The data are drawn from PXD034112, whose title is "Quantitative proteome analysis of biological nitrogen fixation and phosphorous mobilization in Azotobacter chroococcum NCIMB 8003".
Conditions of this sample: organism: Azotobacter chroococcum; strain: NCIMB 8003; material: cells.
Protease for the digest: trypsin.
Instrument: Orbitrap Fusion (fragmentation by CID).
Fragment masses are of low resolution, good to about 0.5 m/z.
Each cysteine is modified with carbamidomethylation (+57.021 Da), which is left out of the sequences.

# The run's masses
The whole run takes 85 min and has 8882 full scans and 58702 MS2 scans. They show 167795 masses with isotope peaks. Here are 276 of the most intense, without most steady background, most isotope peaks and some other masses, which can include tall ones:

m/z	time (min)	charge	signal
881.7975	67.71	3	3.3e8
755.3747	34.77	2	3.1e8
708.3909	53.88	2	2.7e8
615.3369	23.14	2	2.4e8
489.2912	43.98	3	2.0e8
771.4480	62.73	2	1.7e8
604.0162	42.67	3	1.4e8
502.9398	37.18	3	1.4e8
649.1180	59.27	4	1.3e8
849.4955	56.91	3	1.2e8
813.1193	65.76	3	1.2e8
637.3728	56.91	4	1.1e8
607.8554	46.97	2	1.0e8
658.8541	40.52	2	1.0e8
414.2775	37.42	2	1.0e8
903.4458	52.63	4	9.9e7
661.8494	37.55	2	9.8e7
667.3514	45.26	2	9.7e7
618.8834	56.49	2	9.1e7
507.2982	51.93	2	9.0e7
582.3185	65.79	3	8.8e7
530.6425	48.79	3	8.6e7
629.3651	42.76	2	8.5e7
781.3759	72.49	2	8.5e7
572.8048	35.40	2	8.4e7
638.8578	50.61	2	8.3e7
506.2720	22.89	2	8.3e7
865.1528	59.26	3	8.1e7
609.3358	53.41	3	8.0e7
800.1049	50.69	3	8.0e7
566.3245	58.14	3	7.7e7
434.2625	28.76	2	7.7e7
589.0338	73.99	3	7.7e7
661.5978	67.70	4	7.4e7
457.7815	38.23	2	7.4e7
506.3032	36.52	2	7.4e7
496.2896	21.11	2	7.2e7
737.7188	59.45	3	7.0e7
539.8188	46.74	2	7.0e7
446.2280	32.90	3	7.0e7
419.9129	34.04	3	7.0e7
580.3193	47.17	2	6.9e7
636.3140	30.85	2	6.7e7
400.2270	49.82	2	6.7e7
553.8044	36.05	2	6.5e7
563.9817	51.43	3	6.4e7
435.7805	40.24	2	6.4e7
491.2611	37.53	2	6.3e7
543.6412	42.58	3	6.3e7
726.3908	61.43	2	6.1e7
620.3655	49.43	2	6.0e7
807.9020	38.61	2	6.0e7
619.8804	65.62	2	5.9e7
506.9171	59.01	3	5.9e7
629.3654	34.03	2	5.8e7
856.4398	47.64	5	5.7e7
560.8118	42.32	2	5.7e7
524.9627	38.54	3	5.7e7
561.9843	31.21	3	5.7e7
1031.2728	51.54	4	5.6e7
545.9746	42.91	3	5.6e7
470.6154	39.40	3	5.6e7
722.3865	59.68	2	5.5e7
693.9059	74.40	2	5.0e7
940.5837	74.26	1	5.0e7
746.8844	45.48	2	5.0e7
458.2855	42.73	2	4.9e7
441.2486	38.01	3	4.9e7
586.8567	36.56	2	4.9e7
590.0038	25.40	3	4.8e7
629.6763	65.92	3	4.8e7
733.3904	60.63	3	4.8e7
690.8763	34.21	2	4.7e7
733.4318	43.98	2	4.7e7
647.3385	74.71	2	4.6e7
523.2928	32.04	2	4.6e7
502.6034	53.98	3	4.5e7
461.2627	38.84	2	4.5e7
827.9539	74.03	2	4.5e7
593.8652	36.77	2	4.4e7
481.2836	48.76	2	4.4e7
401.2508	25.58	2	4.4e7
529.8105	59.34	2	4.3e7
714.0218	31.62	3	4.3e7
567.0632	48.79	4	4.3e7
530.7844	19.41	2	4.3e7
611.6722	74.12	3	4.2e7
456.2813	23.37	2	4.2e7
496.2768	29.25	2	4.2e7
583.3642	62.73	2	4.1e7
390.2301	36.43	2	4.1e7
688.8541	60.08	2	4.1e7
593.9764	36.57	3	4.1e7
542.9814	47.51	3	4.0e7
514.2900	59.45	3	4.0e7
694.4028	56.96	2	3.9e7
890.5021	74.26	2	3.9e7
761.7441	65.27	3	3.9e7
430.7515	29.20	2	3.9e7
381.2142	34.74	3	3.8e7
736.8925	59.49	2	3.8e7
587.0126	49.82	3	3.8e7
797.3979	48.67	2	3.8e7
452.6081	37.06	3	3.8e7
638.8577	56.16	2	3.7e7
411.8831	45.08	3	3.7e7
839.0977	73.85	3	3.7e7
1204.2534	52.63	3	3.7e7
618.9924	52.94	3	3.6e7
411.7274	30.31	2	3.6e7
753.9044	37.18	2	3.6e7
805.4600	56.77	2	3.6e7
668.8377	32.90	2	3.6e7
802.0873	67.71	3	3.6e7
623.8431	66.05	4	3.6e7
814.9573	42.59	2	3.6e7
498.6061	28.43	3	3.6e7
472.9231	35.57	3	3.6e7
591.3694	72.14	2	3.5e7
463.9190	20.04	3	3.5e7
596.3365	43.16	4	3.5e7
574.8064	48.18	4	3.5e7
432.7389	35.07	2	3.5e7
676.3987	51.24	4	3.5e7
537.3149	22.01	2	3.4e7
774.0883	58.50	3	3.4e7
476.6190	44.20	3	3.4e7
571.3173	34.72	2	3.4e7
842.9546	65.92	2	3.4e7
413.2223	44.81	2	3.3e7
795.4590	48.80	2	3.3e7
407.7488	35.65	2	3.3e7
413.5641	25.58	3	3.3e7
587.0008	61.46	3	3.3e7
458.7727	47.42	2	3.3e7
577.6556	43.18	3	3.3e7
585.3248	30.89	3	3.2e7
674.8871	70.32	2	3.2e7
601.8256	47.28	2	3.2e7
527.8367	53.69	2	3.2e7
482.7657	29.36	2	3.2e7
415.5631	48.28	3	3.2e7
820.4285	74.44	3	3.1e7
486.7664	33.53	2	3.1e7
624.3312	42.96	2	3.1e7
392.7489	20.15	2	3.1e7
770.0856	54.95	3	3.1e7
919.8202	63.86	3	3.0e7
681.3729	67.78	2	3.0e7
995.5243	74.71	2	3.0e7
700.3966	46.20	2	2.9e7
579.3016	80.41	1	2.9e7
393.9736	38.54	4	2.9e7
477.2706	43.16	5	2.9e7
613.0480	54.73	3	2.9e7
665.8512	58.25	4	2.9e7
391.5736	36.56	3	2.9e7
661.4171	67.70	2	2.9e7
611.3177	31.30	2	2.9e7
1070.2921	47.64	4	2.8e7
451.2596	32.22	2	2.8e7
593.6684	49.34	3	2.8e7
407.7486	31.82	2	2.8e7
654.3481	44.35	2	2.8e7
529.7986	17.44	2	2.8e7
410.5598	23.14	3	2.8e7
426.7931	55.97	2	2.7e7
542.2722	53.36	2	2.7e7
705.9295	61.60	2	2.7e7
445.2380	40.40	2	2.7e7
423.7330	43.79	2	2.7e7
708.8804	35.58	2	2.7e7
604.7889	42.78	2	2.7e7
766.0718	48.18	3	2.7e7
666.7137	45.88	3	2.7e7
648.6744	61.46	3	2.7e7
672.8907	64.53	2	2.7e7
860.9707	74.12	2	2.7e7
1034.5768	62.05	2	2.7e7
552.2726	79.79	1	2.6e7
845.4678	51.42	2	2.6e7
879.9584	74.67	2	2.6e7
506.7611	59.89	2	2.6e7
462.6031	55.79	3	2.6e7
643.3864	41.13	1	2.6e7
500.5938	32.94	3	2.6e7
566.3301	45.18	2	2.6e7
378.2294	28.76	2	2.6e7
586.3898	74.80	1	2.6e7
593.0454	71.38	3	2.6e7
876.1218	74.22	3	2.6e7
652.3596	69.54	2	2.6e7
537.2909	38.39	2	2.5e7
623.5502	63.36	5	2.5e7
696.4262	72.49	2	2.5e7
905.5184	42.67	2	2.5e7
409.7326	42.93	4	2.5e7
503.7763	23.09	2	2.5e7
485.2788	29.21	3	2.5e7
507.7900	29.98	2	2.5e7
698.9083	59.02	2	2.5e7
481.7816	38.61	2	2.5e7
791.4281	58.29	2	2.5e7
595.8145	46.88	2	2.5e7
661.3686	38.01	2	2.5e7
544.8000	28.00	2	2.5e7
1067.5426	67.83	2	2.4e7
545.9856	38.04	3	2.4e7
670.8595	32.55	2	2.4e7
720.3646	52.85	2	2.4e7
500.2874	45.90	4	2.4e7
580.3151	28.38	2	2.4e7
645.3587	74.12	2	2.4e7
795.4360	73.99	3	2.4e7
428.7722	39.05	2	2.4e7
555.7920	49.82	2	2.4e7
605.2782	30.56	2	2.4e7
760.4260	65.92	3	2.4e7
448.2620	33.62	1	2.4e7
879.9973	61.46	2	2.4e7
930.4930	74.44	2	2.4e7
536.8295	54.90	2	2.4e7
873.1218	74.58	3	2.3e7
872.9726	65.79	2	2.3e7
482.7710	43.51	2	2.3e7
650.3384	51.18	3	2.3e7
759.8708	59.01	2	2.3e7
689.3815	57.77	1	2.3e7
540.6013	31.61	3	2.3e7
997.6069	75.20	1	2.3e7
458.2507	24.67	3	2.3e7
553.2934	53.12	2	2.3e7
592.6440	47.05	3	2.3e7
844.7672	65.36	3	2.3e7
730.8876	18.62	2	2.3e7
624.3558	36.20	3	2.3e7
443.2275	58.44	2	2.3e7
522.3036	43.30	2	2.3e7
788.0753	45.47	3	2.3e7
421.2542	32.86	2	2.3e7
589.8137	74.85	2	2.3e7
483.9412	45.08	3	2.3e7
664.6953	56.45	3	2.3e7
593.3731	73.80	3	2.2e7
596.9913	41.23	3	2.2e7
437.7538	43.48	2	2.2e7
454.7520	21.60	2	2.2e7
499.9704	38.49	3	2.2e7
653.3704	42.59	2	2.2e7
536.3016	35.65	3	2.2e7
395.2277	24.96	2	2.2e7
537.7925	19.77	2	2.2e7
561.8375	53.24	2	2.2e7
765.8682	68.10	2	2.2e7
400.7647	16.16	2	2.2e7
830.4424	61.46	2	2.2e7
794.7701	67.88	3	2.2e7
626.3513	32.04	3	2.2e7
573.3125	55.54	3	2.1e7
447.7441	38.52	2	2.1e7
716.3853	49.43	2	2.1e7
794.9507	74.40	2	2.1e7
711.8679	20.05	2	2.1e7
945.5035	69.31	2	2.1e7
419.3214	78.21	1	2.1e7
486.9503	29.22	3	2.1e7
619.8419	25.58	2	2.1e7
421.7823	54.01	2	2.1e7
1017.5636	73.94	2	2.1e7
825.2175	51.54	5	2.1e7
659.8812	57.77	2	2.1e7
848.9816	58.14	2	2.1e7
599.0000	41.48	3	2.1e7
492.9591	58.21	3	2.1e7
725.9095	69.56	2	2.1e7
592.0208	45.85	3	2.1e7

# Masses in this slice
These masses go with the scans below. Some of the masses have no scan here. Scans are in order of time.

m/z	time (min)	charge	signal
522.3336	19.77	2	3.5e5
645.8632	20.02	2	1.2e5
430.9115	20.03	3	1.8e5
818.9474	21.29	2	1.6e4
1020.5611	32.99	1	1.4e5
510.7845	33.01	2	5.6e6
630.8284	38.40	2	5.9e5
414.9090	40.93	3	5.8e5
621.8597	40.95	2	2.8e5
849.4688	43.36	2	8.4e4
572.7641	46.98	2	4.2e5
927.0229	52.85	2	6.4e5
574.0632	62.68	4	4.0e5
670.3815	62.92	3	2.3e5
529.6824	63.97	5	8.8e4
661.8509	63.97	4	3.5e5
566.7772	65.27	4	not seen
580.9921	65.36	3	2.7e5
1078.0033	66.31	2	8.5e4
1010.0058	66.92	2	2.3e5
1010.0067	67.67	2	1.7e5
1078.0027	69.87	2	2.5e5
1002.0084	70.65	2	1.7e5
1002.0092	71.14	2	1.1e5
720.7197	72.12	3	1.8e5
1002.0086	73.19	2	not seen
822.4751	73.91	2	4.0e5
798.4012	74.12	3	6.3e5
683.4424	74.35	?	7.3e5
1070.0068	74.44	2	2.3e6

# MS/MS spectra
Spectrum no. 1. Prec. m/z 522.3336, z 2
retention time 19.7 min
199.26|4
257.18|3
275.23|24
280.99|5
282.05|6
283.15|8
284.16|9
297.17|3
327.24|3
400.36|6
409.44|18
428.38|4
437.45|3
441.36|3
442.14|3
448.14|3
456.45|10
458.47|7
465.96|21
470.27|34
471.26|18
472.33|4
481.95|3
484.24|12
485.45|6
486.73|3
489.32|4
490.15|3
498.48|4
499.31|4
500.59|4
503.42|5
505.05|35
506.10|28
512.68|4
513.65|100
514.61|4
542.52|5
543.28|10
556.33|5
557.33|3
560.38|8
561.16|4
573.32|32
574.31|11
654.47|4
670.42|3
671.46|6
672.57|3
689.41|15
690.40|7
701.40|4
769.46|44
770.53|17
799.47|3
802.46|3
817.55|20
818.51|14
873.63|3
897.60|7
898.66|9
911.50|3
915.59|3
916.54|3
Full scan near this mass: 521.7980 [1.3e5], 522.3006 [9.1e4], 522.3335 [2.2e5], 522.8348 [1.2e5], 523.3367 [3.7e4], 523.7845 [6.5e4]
Top hit: ILKEGIDKK
Reliability: 99%
Other possibilities: none in contention
Annotation:
199.26: a2
257.18: y2-H2O
275.23: y2
327.24: a3
409.44: y7 2+
465.96: y8 2+
484.24: b4
503.42: y4
513.65: parent-H2O 2+
543.28: y5-NH3
560.38: y5
654.47: b6
671.46: y6-H2O
672.57: y6-H2O isotope
689.41: y6
690.40: y6 isotope
769.46: b7
770.53: b7 isotope
799.47: y7-H2O
817.55: y7
818.51: y7 isotope
897.60: b8

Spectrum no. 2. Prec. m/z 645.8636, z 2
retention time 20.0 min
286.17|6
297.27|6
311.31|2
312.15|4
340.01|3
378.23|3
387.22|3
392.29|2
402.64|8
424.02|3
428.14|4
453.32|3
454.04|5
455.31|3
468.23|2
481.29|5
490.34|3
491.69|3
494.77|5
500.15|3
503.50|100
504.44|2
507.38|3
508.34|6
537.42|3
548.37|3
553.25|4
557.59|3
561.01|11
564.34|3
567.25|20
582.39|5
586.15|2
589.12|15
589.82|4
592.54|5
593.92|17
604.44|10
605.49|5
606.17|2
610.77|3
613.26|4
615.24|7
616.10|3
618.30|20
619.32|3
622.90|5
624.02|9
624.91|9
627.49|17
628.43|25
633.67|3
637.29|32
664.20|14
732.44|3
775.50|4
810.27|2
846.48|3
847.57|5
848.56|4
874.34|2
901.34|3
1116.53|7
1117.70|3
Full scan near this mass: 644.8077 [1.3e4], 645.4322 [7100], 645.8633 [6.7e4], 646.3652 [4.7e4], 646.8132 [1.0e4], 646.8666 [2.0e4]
Top hit: LGDAAAQPHRVR
Reliability: 98%
Other possibilities: none in contention
Annotation:
286.17: b3
428.14: b5
481.29: b6-H2O
503.50: y9 2+
561.01: y10 2+
567.25: y4
589.12: y11 2+
627.49: b7
664.20: y5
846.48: y7-NH3
1116.53: b11
1117.70: b11 isotope

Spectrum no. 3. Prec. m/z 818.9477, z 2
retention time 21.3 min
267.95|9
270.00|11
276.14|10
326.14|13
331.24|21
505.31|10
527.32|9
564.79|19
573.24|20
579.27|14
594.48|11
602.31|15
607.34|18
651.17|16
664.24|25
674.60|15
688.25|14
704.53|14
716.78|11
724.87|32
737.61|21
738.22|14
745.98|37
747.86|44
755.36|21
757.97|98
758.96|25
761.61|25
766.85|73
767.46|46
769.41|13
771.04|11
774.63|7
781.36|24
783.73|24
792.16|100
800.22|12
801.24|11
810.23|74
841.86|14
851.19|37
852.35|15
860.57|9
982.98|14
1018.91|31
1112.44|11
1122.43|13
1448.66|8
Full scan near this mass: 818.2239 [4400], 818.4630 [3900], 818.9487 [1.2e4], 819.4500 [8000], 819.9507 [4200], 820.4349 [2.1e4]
Top hit: none found

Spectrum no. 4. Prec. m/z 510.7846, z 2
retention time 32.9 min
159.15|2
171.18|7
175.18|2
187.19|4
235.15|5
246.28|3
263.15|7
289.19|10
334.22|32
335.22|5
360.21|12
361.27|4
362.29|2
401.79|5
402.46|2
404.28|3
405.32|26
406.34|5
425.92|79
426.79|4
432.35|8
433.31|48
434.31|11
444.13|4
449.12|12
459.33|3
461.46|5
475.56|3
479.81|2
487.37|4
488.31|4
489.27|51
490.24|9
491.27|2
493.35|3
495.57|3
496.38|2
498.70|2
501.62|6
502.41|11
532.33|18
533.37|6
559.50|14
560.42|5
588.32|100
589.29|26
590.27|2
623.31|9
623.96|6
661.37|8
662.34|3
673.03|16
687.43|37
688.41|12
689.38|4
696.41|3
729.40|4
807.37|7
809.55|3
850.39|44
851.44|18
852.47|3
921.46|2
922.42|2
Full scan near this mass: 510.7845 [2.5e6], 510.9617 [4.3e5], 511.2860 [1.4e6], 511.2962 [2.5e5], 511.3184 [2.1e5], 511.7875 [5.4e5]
Top hit: VAYVVENAR
Reliability: 99%
Other possibilities: none in contention
Annotation:
171.18: b2
175.18: y1
246.28: y2
334.22: b3
360.21: y3
361.27: y3 isotope
405.32: a4
425.92: y7 2+
433.31: b4
434.31: b4 isotope
489.27: y4
490.24: y4 isotope
532.33: b5
533.37: b5 isotope
588.32: y5
589.29: y5 isotope
661.37: b6
662.34: b6 isotope
687.43: y6
688.41: y6 isotope
850.39: y7
851.44: y7 isotope
921.46: y8

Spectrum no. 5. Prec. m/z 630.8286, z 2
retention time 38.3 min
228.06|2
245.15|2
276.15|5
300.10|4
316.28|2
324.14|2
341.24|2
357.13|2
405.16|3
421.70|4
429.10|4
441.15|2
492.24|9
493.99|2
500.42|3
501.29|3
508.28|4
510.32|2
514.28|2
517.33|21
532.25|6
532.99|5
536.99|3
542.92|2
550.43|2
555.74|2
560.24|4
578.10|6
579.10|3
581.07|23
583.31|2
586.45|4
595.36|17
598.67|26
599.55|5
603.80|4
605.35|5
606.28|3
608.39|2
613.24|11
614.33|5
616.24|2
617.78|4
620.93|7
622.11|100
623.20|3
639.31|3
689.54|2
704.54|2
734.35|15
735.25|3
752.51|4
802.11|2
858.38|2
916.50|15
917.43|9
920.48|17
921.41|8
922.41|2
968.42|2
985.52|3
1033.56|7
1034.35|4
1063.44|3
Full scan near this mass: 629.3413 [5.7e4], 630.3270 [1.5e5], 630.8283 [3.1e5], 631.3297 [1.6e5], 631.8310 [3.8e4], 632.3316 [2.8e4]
Top hit: QVIGEEISEEK
Reliability: 99%
Other possibilities: none in contention
Annotation:
228.06: b2
276.15: y2
324.14: b3-NH3
341.24: b3
405.16: y3
492.24: y4
510.32: b5-NH3
517.33: y9 2+
605.35: y5
622.11: parent-H2O 2+
639.31: b6-NH3
734.35: y6
735.25: y6 isotope
920.48: y8
921.41: y8 isotope
968.42: b9-NH3
985.52: b9
1033.56: y9

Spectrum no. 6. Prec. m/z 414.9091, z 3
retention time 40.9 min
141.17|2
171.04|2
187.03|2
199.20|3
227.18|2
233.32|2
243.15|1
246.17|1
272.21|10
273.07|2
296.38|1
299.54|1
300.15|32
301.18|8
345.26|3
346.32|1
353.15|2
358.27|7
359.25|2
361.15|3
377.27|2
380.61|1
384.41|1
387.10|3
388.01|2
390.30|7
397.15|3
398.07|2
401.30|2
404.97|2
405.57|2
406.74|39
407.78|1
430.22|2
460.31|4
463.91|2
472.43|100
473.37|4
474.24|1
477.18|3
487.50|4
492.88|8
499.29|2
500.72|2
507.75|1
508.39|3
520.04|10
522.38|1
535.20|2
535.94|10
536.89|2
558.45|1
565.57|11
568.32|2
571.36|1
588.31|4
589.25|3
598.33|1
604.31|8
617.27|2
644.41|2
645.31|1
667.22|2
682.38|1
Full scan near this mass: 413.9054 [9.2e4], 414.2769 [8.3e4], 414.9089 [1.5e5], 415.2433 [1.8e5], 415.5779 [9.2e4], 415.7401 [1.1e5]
Top hit: LWLGGKQDGIR
Reliability: 90%
Other possibilities: none in contention
Annotation:
272.21: a2
300.15: b2
345.26: y3
406.74: y8-H2O 2+
460.31: y4
472.43: y9 2+
565.57: y10 2+
588.31: y5

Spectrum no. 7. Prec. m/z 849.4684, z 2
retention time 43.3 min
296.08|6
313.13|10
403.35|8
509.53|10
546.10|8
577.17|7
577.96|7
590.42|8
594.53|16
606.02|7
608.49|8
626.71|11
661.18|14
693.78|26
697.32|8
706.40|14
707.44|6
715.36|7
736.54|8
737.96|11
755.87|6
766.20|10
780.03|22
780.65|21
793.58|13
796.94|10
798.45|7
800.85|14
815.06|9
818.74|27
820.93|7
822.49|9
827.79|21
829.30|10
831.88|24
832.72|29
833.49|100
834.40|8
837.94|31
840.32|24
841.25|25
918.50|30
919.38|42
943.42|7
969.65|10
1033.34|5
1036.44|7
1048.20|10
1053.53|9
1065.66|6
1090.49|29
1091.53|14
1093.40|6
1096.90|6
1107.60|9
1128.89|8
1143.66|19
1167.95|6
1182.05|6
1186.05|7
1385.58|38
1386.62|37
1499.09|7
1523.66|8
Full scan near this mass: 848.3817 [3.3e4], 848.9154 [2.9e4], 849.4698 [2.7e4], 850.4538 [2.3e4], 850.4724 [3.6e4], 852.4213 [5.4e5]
Top hit: KAIPVVGDPDETTISR
Reliability: 99%
Other possibilities: none in contention
Annotation:
296.08: b3-NH3
313.13: b3
509.53: b5
546.10: y10 2+
577.17: y5
590.42: b6-H2O
608.49: b6
706.40: y6
707.44: y6 isotope
780.65: b8
840.32: parent-H2O 2+
918.50: y8
1033.34: y9
1090.49: y10
1091.53: y10 isotope
1385.58: y13
1386.62: y13 isotope
1523.66: b15

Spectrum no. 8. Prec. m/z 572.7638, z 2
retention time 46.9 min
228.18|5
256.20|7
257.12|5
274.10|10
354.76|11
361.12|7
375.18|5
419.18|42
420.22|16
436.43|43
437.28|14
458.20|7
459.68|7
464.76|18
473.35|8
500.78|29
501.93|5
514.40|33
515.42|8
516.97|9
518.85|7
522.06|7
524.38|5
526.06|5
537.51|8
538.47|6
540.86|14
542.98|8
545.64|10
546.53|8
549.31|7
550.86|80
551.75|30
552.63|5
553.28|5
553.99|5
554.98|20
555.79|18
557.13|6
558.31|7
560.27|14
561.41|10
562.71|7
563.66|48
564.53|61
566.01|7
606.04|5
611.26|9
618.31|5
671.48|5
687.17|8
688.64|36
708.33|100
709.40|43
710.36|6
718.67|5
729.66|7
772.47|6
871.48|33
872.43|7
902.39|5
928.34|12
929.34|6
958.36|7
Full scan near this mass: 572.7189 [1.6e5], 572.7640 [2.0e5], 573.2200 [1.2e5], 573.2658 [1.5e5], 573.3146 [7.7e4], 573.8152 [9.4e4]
Top hit: WSYPSYEGR
Reliability: 95%
Other possibilities: none in contention
Annotation:
256.20: b2-H2O
274.10: b2
354.76: y6 2+
361.12: y3
419.18: b3-H2O
420.22: b3-H2O isotope
436.43: y7 2+
524.38: y4
563.66: parent-H2O 2+
611.26: y5
708.33: y6
709.40: y6 isotope
871.48: y7
872.43: y7 isotope
958.36: y8

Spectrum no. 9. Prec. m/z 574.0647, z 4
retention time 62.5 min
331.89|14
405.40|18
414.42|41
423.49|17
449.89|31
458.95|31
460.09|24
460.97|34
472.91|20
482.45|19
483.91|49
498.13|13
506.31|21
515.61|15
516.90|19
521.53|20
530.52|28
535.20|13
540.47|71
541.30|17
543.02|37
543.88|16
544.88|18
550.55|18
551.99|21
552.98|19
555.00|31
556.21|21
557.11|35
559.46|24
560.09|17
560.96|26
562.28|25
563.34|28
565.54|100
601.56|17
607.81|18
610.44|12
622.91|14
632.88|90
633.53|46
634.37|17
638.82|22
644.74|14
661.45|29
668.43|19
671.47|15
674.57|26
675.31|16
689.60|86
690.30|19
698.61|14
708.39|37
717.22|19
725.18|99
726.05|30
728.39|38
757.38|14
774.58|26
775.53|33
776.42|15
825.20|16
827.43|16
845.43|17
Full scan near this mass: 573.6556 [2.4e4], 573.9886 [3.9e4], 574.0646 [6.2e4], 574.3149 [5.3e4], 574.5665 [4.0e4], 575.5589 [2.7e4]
Top hit: NGTDGSLTVAINALQSVSRPHR
Reliability: 90%
Other possibilities: none in contention
Annotation:
483.91: y13 3+ or y8 2+
540.47: y9 2+
565.54: y4
607.81: b13 2+
632.88: y11 2+
689.60: y12 2+
708.39: y20 3+
725.18: y13 2+
728.39: b15 2+
774.58: y14 2+
825.20: y15 2+
827.43: b9-H2O
845.43: b9

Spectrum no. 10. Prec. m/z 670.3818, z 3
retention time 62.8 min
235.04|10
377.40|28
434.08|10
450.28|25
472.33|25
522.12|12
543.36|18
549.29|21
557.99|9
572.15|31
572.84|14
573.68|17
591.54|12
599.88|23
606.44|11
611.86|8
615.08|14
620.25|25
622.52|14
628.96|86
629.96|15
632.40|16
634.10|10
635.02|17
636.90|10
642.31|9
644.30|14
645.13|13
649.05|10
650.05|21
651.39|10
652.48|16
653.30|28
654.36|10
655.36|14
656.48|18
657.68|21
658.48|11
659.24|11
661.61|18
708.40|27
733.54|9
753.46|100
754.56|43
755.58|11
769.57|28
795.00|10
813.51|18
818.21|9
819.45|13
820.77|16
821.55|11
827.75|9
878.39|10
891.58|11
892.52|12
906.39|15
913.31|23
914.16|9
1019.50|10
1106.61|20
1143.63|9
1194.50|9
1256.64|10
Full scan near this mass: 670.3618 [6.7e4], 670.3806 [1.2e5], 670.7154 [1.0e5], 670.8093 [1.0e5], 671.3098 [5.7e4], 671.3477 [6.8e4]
Top hit: LADRSATLEGELPLASLPR
Reliability: 90%
Other possibilities: none in contention
Annotation:
377.40: y7 2+
472.33: y4
543.36: y5 or b5
572.15: b11 2+
591.54: y11 2+
628.96: b12 2+
656.48: y6
753.46: y7
754.56: y7 isotope
769.57: b15 2+
913.31: y17 2+
1143.63: b11
1256.64: b12

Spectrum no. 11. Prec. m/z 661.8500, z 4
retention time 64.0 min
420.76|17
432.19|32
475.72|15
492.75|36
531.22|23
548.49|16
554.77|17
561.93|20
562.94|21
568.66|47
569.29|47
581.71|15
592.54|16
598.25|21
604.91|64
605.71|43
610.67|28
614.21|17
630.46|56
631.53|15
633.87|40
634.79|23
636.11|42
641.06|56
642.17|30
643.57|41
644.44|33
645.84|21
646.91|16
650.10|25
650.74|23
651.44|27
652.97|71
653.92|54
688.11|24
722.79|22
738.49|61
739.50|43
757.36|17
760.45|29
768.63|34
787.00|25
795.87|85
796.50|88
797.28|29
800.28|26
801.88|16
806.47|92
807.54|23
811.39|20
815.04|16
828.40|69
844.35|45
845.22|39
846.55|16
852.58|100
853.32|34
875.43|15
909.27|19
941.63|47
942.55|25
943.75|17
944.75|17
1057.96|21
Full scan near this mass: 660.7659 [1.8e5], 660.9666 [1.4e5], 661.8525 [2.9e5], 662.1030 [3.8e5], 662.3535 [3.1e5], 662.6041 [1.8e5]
Top hit: LDLSKAEAILDTDHYGLEEVKER
Reliability: 99%
Other possibilities: none in contention
Annotation:
432.19: y3
492.75: y12 3+
531.22: y4 or y13 3+
561.93: y9 2+
636.11: b12 2+
688.11: y11 2+
738.49: y12 2+
757.36: b7
768.63: y20 3+
795.87: y13 2+
811.39: b8-NH3
828.40: b8
852.58: y14 2+
909.27: y15 2+
941.63: b9
942.55: b9 isotope

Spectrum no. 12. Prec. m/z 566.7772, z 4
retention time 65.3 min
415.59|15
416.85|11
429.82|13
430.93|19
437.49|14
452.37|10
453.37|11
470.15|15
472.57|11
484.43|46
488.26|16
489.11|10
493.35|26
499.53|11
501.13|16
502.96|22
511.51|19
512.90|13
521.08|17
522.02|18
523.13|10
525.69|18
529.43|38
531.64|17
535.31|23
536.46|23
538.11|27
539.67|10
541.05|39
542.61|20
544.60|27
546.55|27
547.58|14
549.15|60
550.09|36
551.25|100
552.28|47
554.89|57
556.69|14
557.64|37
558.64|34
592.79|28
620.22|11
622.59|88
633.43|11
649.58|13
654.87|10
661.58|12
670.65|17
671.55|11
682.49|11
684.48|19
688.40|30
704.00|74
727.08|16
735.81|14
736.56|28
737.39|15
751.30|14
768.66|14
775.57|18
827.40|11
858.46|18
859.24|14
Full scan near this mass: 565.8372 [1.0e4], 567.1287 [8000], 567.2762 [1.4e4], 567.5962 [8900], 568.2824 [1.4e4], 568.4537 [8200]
Top hit: AMFHADNAYYLGEALIDGHR
Reliability: 65%
Other possibilities: another sequence or form, probability 35%
Annotation:
484.43: y4 or y9 2+
541.05: y10 2+
592.79: b10 2+
622.59: y11 2+
649.58: b11 2+
704.00: y12 2+
858.46: b8

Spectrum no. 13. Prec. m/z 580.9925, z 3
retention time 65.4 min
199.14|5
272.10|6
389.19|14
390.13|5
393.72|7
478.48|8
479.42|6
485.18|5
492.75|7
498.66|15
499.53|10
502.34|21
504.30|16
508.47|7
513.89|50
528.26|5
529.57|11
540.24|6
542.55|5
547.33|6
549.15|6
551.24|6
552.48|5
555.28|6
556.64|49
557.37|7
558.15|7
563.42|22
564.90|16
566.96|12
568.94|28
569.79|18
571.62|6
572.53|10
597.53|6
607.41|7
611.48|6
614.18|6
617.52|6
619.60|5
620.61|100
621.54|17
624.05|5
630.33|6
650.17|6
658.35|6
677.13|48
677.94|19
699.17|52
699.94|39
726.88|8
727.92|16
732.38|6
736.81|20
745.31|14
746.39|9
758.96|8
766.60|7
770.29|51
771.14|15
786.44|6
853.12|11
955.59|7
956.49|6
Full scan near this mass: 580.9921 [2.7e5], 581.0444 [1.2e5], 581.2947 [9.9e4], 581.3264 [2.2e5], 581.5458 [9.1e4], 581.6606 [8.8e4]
Top hit: SDWLQRPLSELQIR
Reliability: 99%
Other possibilities: none in contention
Annotation:
389.19: b3
478.48: y8 2+
498.66: b8 2+
502.34: b4
513.89: y12 3+
529.57: y4
542.55: b9 2+
556.64: y9 2+
620.61: y10 2+
630.33: b5
658.35: y5
677.13: y11 2+
745.31: y6
746.39: y6 isotope
770.29: y12 2+
786.44: b6
955.59: y8

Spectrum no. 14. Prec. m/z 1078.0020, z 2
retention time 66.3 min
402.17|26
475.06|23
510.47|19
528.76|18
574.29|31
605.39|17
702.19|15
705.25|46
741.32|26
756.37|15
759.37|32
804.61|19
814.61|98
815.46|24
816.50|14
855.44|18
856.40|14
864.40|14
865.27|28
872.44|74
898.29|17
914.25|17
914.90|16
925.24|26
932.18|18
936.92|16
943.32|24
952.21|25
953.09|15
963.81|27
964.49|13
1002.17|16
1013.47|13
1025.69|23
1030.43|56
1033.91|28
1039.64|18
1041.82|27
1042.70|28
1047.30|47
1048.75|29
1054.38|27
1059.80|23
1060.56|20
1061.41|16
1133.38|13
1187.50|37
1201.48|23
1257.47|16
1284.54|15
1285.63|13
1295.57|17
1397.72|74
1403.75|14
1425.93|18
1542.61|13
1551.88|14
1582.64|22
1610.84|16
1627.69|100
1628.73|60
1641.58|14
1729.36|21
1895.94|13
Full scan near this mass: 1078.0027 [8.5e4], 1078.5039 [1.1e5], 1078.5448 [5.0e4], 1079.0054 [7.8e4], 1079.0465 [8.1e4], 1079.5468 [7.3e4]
Top hit: VEVVTPEDYM(ox)GDVMGDLNR
Reliability: 90%
Other possibilities: none in contention
Annotation:
402.17: y3
574.29: y5
705.25: y6
804.61: y7
814.61: y14 2+
963.81: y17 2+
1627.69: y14
1628.73: y14 isotope

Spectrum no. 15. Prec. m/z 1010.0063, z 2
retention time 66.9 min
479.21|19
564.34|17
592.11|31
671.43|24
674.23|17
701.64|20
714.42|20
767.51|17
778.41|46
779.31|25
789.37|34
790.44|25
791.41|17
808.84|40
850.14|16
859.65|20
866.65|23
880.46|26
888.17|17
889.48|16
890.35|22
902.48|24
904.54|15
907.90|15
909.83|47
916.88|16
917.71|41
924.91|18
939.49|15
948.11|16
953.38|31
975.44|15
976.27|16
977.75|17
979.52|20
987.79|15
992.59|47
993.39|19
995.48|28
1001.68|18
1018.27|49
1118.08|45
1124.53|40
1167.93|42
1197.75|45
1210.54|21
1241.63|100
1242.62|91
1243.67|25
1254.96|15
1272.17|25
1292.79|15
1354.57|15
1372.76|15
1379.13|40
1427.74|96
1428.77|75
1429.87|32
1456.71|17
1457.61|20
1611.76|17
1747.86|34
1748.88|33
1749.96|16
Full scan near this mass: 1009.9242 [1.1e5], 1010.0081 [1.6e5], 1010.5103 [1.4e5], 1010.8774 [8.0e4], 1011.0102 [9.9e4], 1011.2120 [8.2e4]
Top hit: M(ox)LM(ox)AIGEPELLDTSVDPR
Reliability: 90%
Other possibilities: none in contention
Annotation:
479.21: b4
564.34: a5
674.23: y6
714.42: y13 2+
778.41: b7
779.31: b7 isotope
789.37: y7
902.48: y8
1241.63: y11
1242.62: y11 isotope
1427.74: y13
1428.77: y13 isotope
1611.76: y15
1747.86: b16
1748.88: b16 isotope

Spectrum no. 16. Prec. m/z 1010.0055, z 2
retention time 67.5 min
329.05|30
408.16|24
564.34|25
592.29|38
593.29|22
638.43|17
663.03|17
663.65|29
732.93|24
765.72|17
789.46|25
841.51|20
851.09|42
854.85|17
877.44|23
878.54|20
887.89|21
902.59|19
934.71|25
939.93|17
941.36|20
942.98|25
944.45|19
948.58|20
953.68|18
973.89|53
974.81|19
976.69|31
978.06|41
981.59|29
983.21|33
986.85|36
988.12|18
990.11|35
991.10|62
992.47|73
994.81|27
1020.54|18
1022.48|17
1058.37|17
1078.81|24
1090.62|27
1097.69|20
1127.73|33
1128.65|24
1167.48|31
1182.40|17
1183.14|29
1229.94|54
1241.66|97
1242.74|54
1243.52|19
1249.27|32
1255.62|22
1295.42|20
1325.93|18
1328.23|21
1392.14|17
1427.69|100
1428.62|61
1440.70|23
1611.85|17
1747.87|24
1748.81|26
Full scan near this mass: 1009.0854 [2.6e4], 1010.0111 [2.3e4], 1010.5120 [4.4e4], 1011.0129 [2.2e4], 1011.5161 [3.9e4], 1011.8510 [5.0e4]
Same precursor as scan 15. The peaks in common include that scan's b16, y7, y8, y11, y13 and y15.
Top hit: M(ox)LM(ox)AIGEPELLDTSVDPR
Reliability: 90%
Other possibilities: none in contention
Annotation:
408.16: b3
564.34: a5
592.29: b5
789.46: y7
902.59: y8
1241.66: y11
1242.74: y11 isotope
1427.69: y13
1428.62: y13 isotope
1611.85: y15
1747.87: b16
1748.81: b16 isotope

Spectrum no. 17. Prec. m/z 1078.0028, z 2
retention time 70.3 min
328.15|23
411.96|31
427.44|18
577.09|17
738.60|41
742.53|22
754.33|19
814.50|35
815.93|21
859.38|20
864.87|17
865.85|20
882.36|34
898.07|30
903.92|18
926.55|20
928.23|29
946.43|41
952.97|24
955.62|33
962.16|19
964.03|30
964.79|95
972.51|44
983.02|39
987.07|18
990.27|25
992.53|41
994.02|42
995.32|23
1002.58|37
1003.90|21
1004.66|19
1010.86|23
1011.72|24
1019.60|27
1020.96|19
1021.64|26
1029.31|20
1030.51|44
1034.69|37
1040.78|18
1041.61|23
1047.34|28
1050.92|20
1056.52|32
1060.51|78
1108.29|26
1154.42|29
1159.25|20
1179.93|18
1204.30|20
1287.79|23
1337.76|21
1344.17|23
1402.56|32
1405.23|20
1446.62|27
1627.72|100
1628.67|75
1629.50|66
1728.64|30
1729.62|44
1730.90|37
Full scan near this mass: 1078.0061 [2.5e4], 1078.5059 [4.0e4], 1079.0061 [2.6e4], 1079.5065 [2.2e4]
Same precursor as scan 14, but 4 min later. A modification may sit on another residue here, which would move the fragments between the two sites. Recurring here: that scan's y14, y14 2+ and y17 2+.
Top hit: VEVVTPEDYMGDVM(ox)GDLNR
Reliability: 85%
Other possibilities: VEVVTPEDYM(ox)GDVMGDLNR, probability 5%
Annotation under the best match:
328.15: b3
427.44: b4
754.33: b7
814.50: y14 2+
864.87: y15 2+
964.03: y17 2+
992.53: y9
1019.60: y18-H2O 2+
1627.72: y14
1628.67: y14 isotope
1728.64: y15

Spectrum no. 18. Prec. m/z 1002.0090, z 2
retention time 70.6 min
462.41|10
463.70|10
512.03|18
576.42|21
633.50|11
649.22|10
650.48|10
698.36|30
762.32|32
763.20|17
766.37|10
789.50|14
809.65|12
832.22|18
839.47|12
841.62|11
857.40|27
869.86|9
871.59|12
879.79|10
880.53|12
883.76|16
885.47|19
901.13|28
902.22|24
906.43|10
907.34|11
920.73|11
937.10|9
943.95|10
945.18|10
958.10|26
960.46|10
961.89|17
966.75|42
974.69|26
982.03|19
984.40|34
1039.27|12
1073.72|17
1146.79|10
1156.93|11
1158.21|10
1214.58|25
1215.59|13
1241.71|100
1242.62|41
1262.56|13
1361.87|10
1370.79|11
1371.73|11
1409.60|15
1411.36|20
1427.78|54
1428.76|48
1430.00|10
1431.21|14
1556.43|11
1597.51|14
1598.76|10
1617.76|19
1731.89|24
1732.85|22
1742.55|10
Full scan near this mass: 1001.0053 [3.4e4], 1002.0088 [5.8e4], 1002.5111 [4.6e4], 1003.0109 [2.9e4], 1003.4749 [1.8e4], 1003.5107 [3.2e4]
Top hit: MLM(ox)AIGEPELLDTSVDPR
Reliability: 45%
Other possibilities: M(ox)LMAIGEPELLDTSVDPR, probability 45%
Annotation under the best match:
576.42: b5
633.50: b6
762.32: b7
763.20: b7 isotope
789.50: y7
885.47: y8-NH3
1214.58: b11
1215.59: b11 isotope
1241.71: y11
1242.62: y11 isotope
1370.79: y12
1371.73: y12 isotope
1427.78: y13
1428.76: y13 isotope
1598.76: b15-H2O
1731.89: b16
1732.85: b16 isotope

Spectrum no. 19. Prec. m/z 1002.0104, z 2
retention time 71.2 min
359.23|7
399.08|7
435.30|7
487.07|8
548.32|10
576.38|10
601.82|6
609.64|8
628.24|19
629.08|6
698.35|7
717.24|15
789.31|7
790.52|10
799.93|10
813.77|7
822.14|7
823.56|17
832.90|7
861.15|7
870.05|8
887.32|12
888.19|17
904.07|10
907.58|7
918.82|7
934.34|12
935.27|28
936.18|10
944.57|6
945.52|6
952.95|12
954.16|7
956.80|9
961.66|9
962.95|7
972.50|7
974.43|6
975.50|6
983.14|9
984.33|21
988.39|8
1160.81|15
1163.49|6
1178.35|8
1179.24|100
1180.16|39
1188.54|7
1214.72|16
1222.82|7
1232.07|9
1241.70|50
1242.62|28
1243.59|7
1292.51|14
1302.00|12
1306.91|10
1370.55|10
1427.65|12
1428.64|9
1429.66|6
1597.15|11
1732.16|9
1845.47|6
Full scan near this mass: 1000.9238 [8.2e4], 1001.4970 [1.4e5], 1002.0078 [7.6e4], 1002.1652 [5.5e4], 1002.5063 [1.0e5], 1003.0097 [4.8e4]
Top hit: MLM(ox)AIGEPELLDTSVDPR
Reliability: 50%
Other possibilities: M(ox)LMAIGEPELLDTSVDPR, probability 40%
Annotation under the best match:
435.30: a4
548.32: a5
576.38: b5
789.31: y7
988.39: b9
1214.72: b11
1241.70: y11
1242.62: y11 isotope
1370.55: y12
1427.65: y13
1428.64: y13 isotope

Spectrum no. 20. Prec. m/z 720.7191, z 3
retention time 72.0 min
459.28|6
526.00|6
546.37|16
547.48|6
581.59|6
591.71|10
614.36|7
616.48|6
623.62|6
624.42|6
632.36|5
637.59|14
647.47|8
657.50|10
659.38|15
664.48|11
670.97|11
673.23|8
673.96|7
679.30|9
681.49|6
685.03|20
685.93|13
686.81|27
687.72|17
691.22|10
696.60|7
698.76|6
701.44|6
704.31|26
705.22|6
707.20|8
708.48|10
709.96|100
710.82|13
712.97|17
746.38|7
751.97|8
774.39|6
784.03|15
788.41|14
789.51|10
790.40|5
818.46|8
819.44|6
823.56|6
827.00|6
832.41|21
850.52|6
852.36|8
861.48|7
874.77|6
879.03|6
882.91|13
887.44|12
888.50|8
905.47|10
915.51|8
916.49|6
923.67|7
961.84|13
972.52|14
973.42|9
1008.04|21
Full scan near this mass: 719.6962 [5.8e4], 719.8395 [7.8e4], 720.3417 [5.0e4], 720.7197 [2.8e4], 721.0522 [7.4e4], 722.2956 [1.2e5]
Top hit: GMPHAIFIEGGYVELSQLAK
Reliability: 90%
Other possibilities: none in contention
Annotation:
459.28: y4
546.37: y5
547.48: y5 isotope
637.59: b12 2+
647.47: y12 2+
659.38: y6
686.81: b13 2+
704.31: y13 2+
788.41: y7
887.44: y8
888.50: y8 isotope
915.51: b17 2+

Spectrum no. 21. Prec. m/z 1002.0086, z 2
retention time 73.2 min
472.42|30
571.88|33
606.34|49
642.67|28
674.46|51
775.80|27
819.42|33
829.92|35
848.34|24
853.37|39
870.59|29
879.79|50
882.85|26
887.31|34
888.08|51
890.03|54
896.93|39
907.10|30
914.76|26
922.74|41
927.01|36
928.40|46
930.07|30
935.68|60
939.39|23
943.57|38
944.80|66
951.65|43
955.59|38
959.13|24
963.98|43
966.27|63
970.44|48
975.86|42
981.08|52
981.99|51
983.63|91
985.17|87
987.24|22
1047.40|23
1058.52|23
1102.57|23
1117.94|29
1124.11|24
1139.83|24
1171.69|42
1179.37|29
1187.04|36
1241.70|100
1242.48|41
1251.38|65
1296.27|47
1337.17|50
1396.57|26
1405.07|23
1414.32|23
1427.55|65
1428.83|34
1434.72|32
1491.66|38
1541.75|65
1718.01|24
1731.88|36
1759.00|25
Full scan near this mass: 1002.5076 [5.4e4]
Top hit: MLM(ox)AIGEPELLDTSVDPR
Reliability: 50%
Other possibilities: M(ox)LMAIGEPELLDTSVDPR, probability 40%
Annotation under the best match:
674.46: y6
1241.70: y11
1427.55: y13
1731.88: b16
1759.00: y16

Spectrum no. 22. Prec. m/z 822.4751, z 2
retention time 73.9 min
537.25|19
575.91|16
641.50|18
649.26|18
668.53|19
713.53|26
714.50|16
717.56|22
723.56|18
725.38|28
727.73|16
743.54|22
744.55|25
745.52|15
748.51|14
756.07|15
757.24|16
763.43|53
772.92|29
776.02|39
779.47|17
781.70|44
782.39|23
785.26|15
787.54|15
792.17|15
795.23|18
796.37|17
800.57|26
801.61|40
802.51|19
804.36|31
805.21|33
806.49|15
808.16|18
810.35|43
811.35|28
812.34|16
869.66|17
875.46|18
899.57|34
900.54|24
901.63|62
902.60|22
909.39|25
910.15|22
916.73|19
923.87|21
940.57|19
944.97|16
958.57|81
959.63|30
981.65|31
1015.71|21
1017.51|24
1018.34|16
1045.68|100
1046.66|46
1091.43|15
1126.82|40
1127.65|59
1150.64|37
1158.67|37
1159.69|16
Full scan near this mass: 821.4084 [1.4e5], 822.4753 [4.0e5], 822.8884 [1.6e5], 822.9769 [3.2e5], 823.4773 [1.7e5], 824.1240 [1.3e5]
Top hit: LDGSLLSGPSLSSLVAK
Reliability: 90%
Other possibilities: none in contention
Annotation:
717.56: y7
725.38: b8-H2O
804.36: y8
901.63: y9
902.60: y9 isotope
940.57: y10-H2O
958.57: y10
959.63: y10 isotope
1045.68: y11
1046.66: y11 isotope
1127.65: b12
1158.67: y12
1159.69: y12 isotope

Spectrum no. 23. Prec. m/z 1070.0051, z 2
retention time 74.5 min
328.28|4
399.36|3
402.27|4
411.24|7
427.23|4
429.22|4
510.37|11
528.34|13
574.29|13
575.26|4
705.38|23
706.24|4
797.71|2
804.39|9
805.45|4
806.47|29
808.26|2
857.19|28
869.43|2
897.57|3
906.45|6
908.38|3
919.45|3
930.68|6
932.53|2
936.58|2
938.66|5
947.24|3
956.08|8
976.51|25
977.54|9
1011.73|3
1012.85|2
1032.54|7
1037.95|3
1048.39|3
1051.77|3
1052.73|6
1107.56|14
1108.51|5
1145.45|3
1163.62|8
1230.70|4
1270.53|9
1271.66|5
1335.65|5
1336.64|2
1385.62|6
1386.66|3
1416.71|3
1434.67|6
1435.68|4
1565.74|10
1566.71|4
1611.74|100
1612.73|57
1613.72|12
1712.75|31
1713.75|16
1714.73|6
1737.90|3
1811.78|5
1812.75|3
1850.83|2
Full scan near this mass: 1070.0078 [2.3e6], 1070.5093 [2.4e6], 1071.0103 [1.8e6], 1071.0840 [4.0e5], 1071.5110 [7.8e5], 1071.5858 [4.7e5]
Compared with scan 14, this peptide measures about 15.99 Da lighter. The peaks in common include that scan's y3, y5, y6 and y7. Moved by the same mass, divided by the ion's charge: scan 14's y14 to 1611.74, y14 2+ to 806.47, y17 2+ to 956.08.
Top hit: VEVVTPEDYMGDVMGDLNR
Reliability: 99%
Other possibilities: none in contention
Annotation:
328.28: b3
399.36: a4
402.27: y3
427.23: b4
510.37: b5-H2O
528.34: b5
574.29: y5
575.26: y5 isotope
705.38: y6
706.24: y6 isotope
804.39: y7
805.45: y7 isotope
806.47: y14 2+
857.19: y15 2+
869.43: b8
906.45: y16 2+
919.45: y8
956.08: y17 2+
976.51: y9
977.54: y9 isotope
1032.54: b9
1107.56: y10
1108.51: y10 isotope
1163.62: b10
1270.53: y11
1271.66: y11 isotope
1335.65: b12
1336.64: b12 isotope
1385.62: y12
1386.66: y12 isotope
1416.71: b13-H2O
1434.67: b13
1435.68: b13 isotope
1565.74: b14
1566.71: b14 isotope
1611.74: y14
1612.73: y14 isotope
1712.75: y15
1713.75: y15 isotope
1737.90: b16
1811.78: y16
1812.75: y16 isotope
1850.83: b17

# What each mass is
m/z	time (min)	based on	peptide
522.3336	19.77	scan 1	ILKEGIDKK
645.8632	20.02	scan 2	LGDAAAQPHRVR
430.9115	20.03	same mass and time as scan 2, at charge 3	LGDAAAQPHRVR
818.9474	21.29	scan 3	unknown
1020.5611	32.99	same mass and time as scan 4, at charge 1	VAYVVENAR
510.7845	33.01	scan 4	VAYVVENAR
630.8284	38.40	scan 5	QVIGEEISEEK
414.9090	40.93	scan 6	LWLGGKQDGIR
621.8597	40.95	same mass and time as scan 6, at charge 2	LWLGGKQDGIR
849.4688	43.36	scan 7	KAIPVVGDPDETTISR
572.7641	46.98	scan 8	WSYPSYEGR
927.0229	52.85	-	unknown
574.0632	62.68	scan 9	NGTDGSLTVAINALQSVSRPHR
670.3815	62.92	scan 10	LADRSATLEGELPLASLPR
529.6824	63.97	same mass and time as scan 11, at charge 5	LDLSKAEAILDTDHYGLEEVKER
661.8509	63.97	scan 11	LDLSKAEAILDTDHYGLEEVKER
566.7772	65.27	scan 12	AMFHADNAYYLGEALIDGHR (uncertain)
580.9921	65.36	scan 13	SDWLQRPLSELQIR
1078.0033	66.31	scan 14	VEVVTPEDYM(ox)GDVMGDLNR
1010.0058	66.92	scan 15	M(ox)LM(ox)AIGEPELLDTSVDPR
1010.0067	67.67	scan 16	M(ox)LM(ox)AIGEPELLDTSVDPR
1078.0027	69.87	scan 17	VEVVTPEDYMGDVM(ox)GDLNR (site uncertain)
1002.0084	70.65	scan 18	MLM(ox)AIGEPELLDTSVDPR (site uncertain)
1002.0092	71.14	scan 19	MLM(ox)AIGEPELLDTSVDPR (site uncertain)
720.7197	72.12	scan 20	GMPHAIFIEGGYVELSQLAK
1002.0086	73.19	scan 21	MLM(ox)AIGEPELLDTSVDPR (site uncertain)
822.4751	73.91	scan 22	LDGSLLSGPSLSSLVAK
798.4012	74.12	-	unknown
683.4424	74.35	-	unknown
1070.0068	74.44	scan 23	VEVVTPEDYMGDVMGDLNR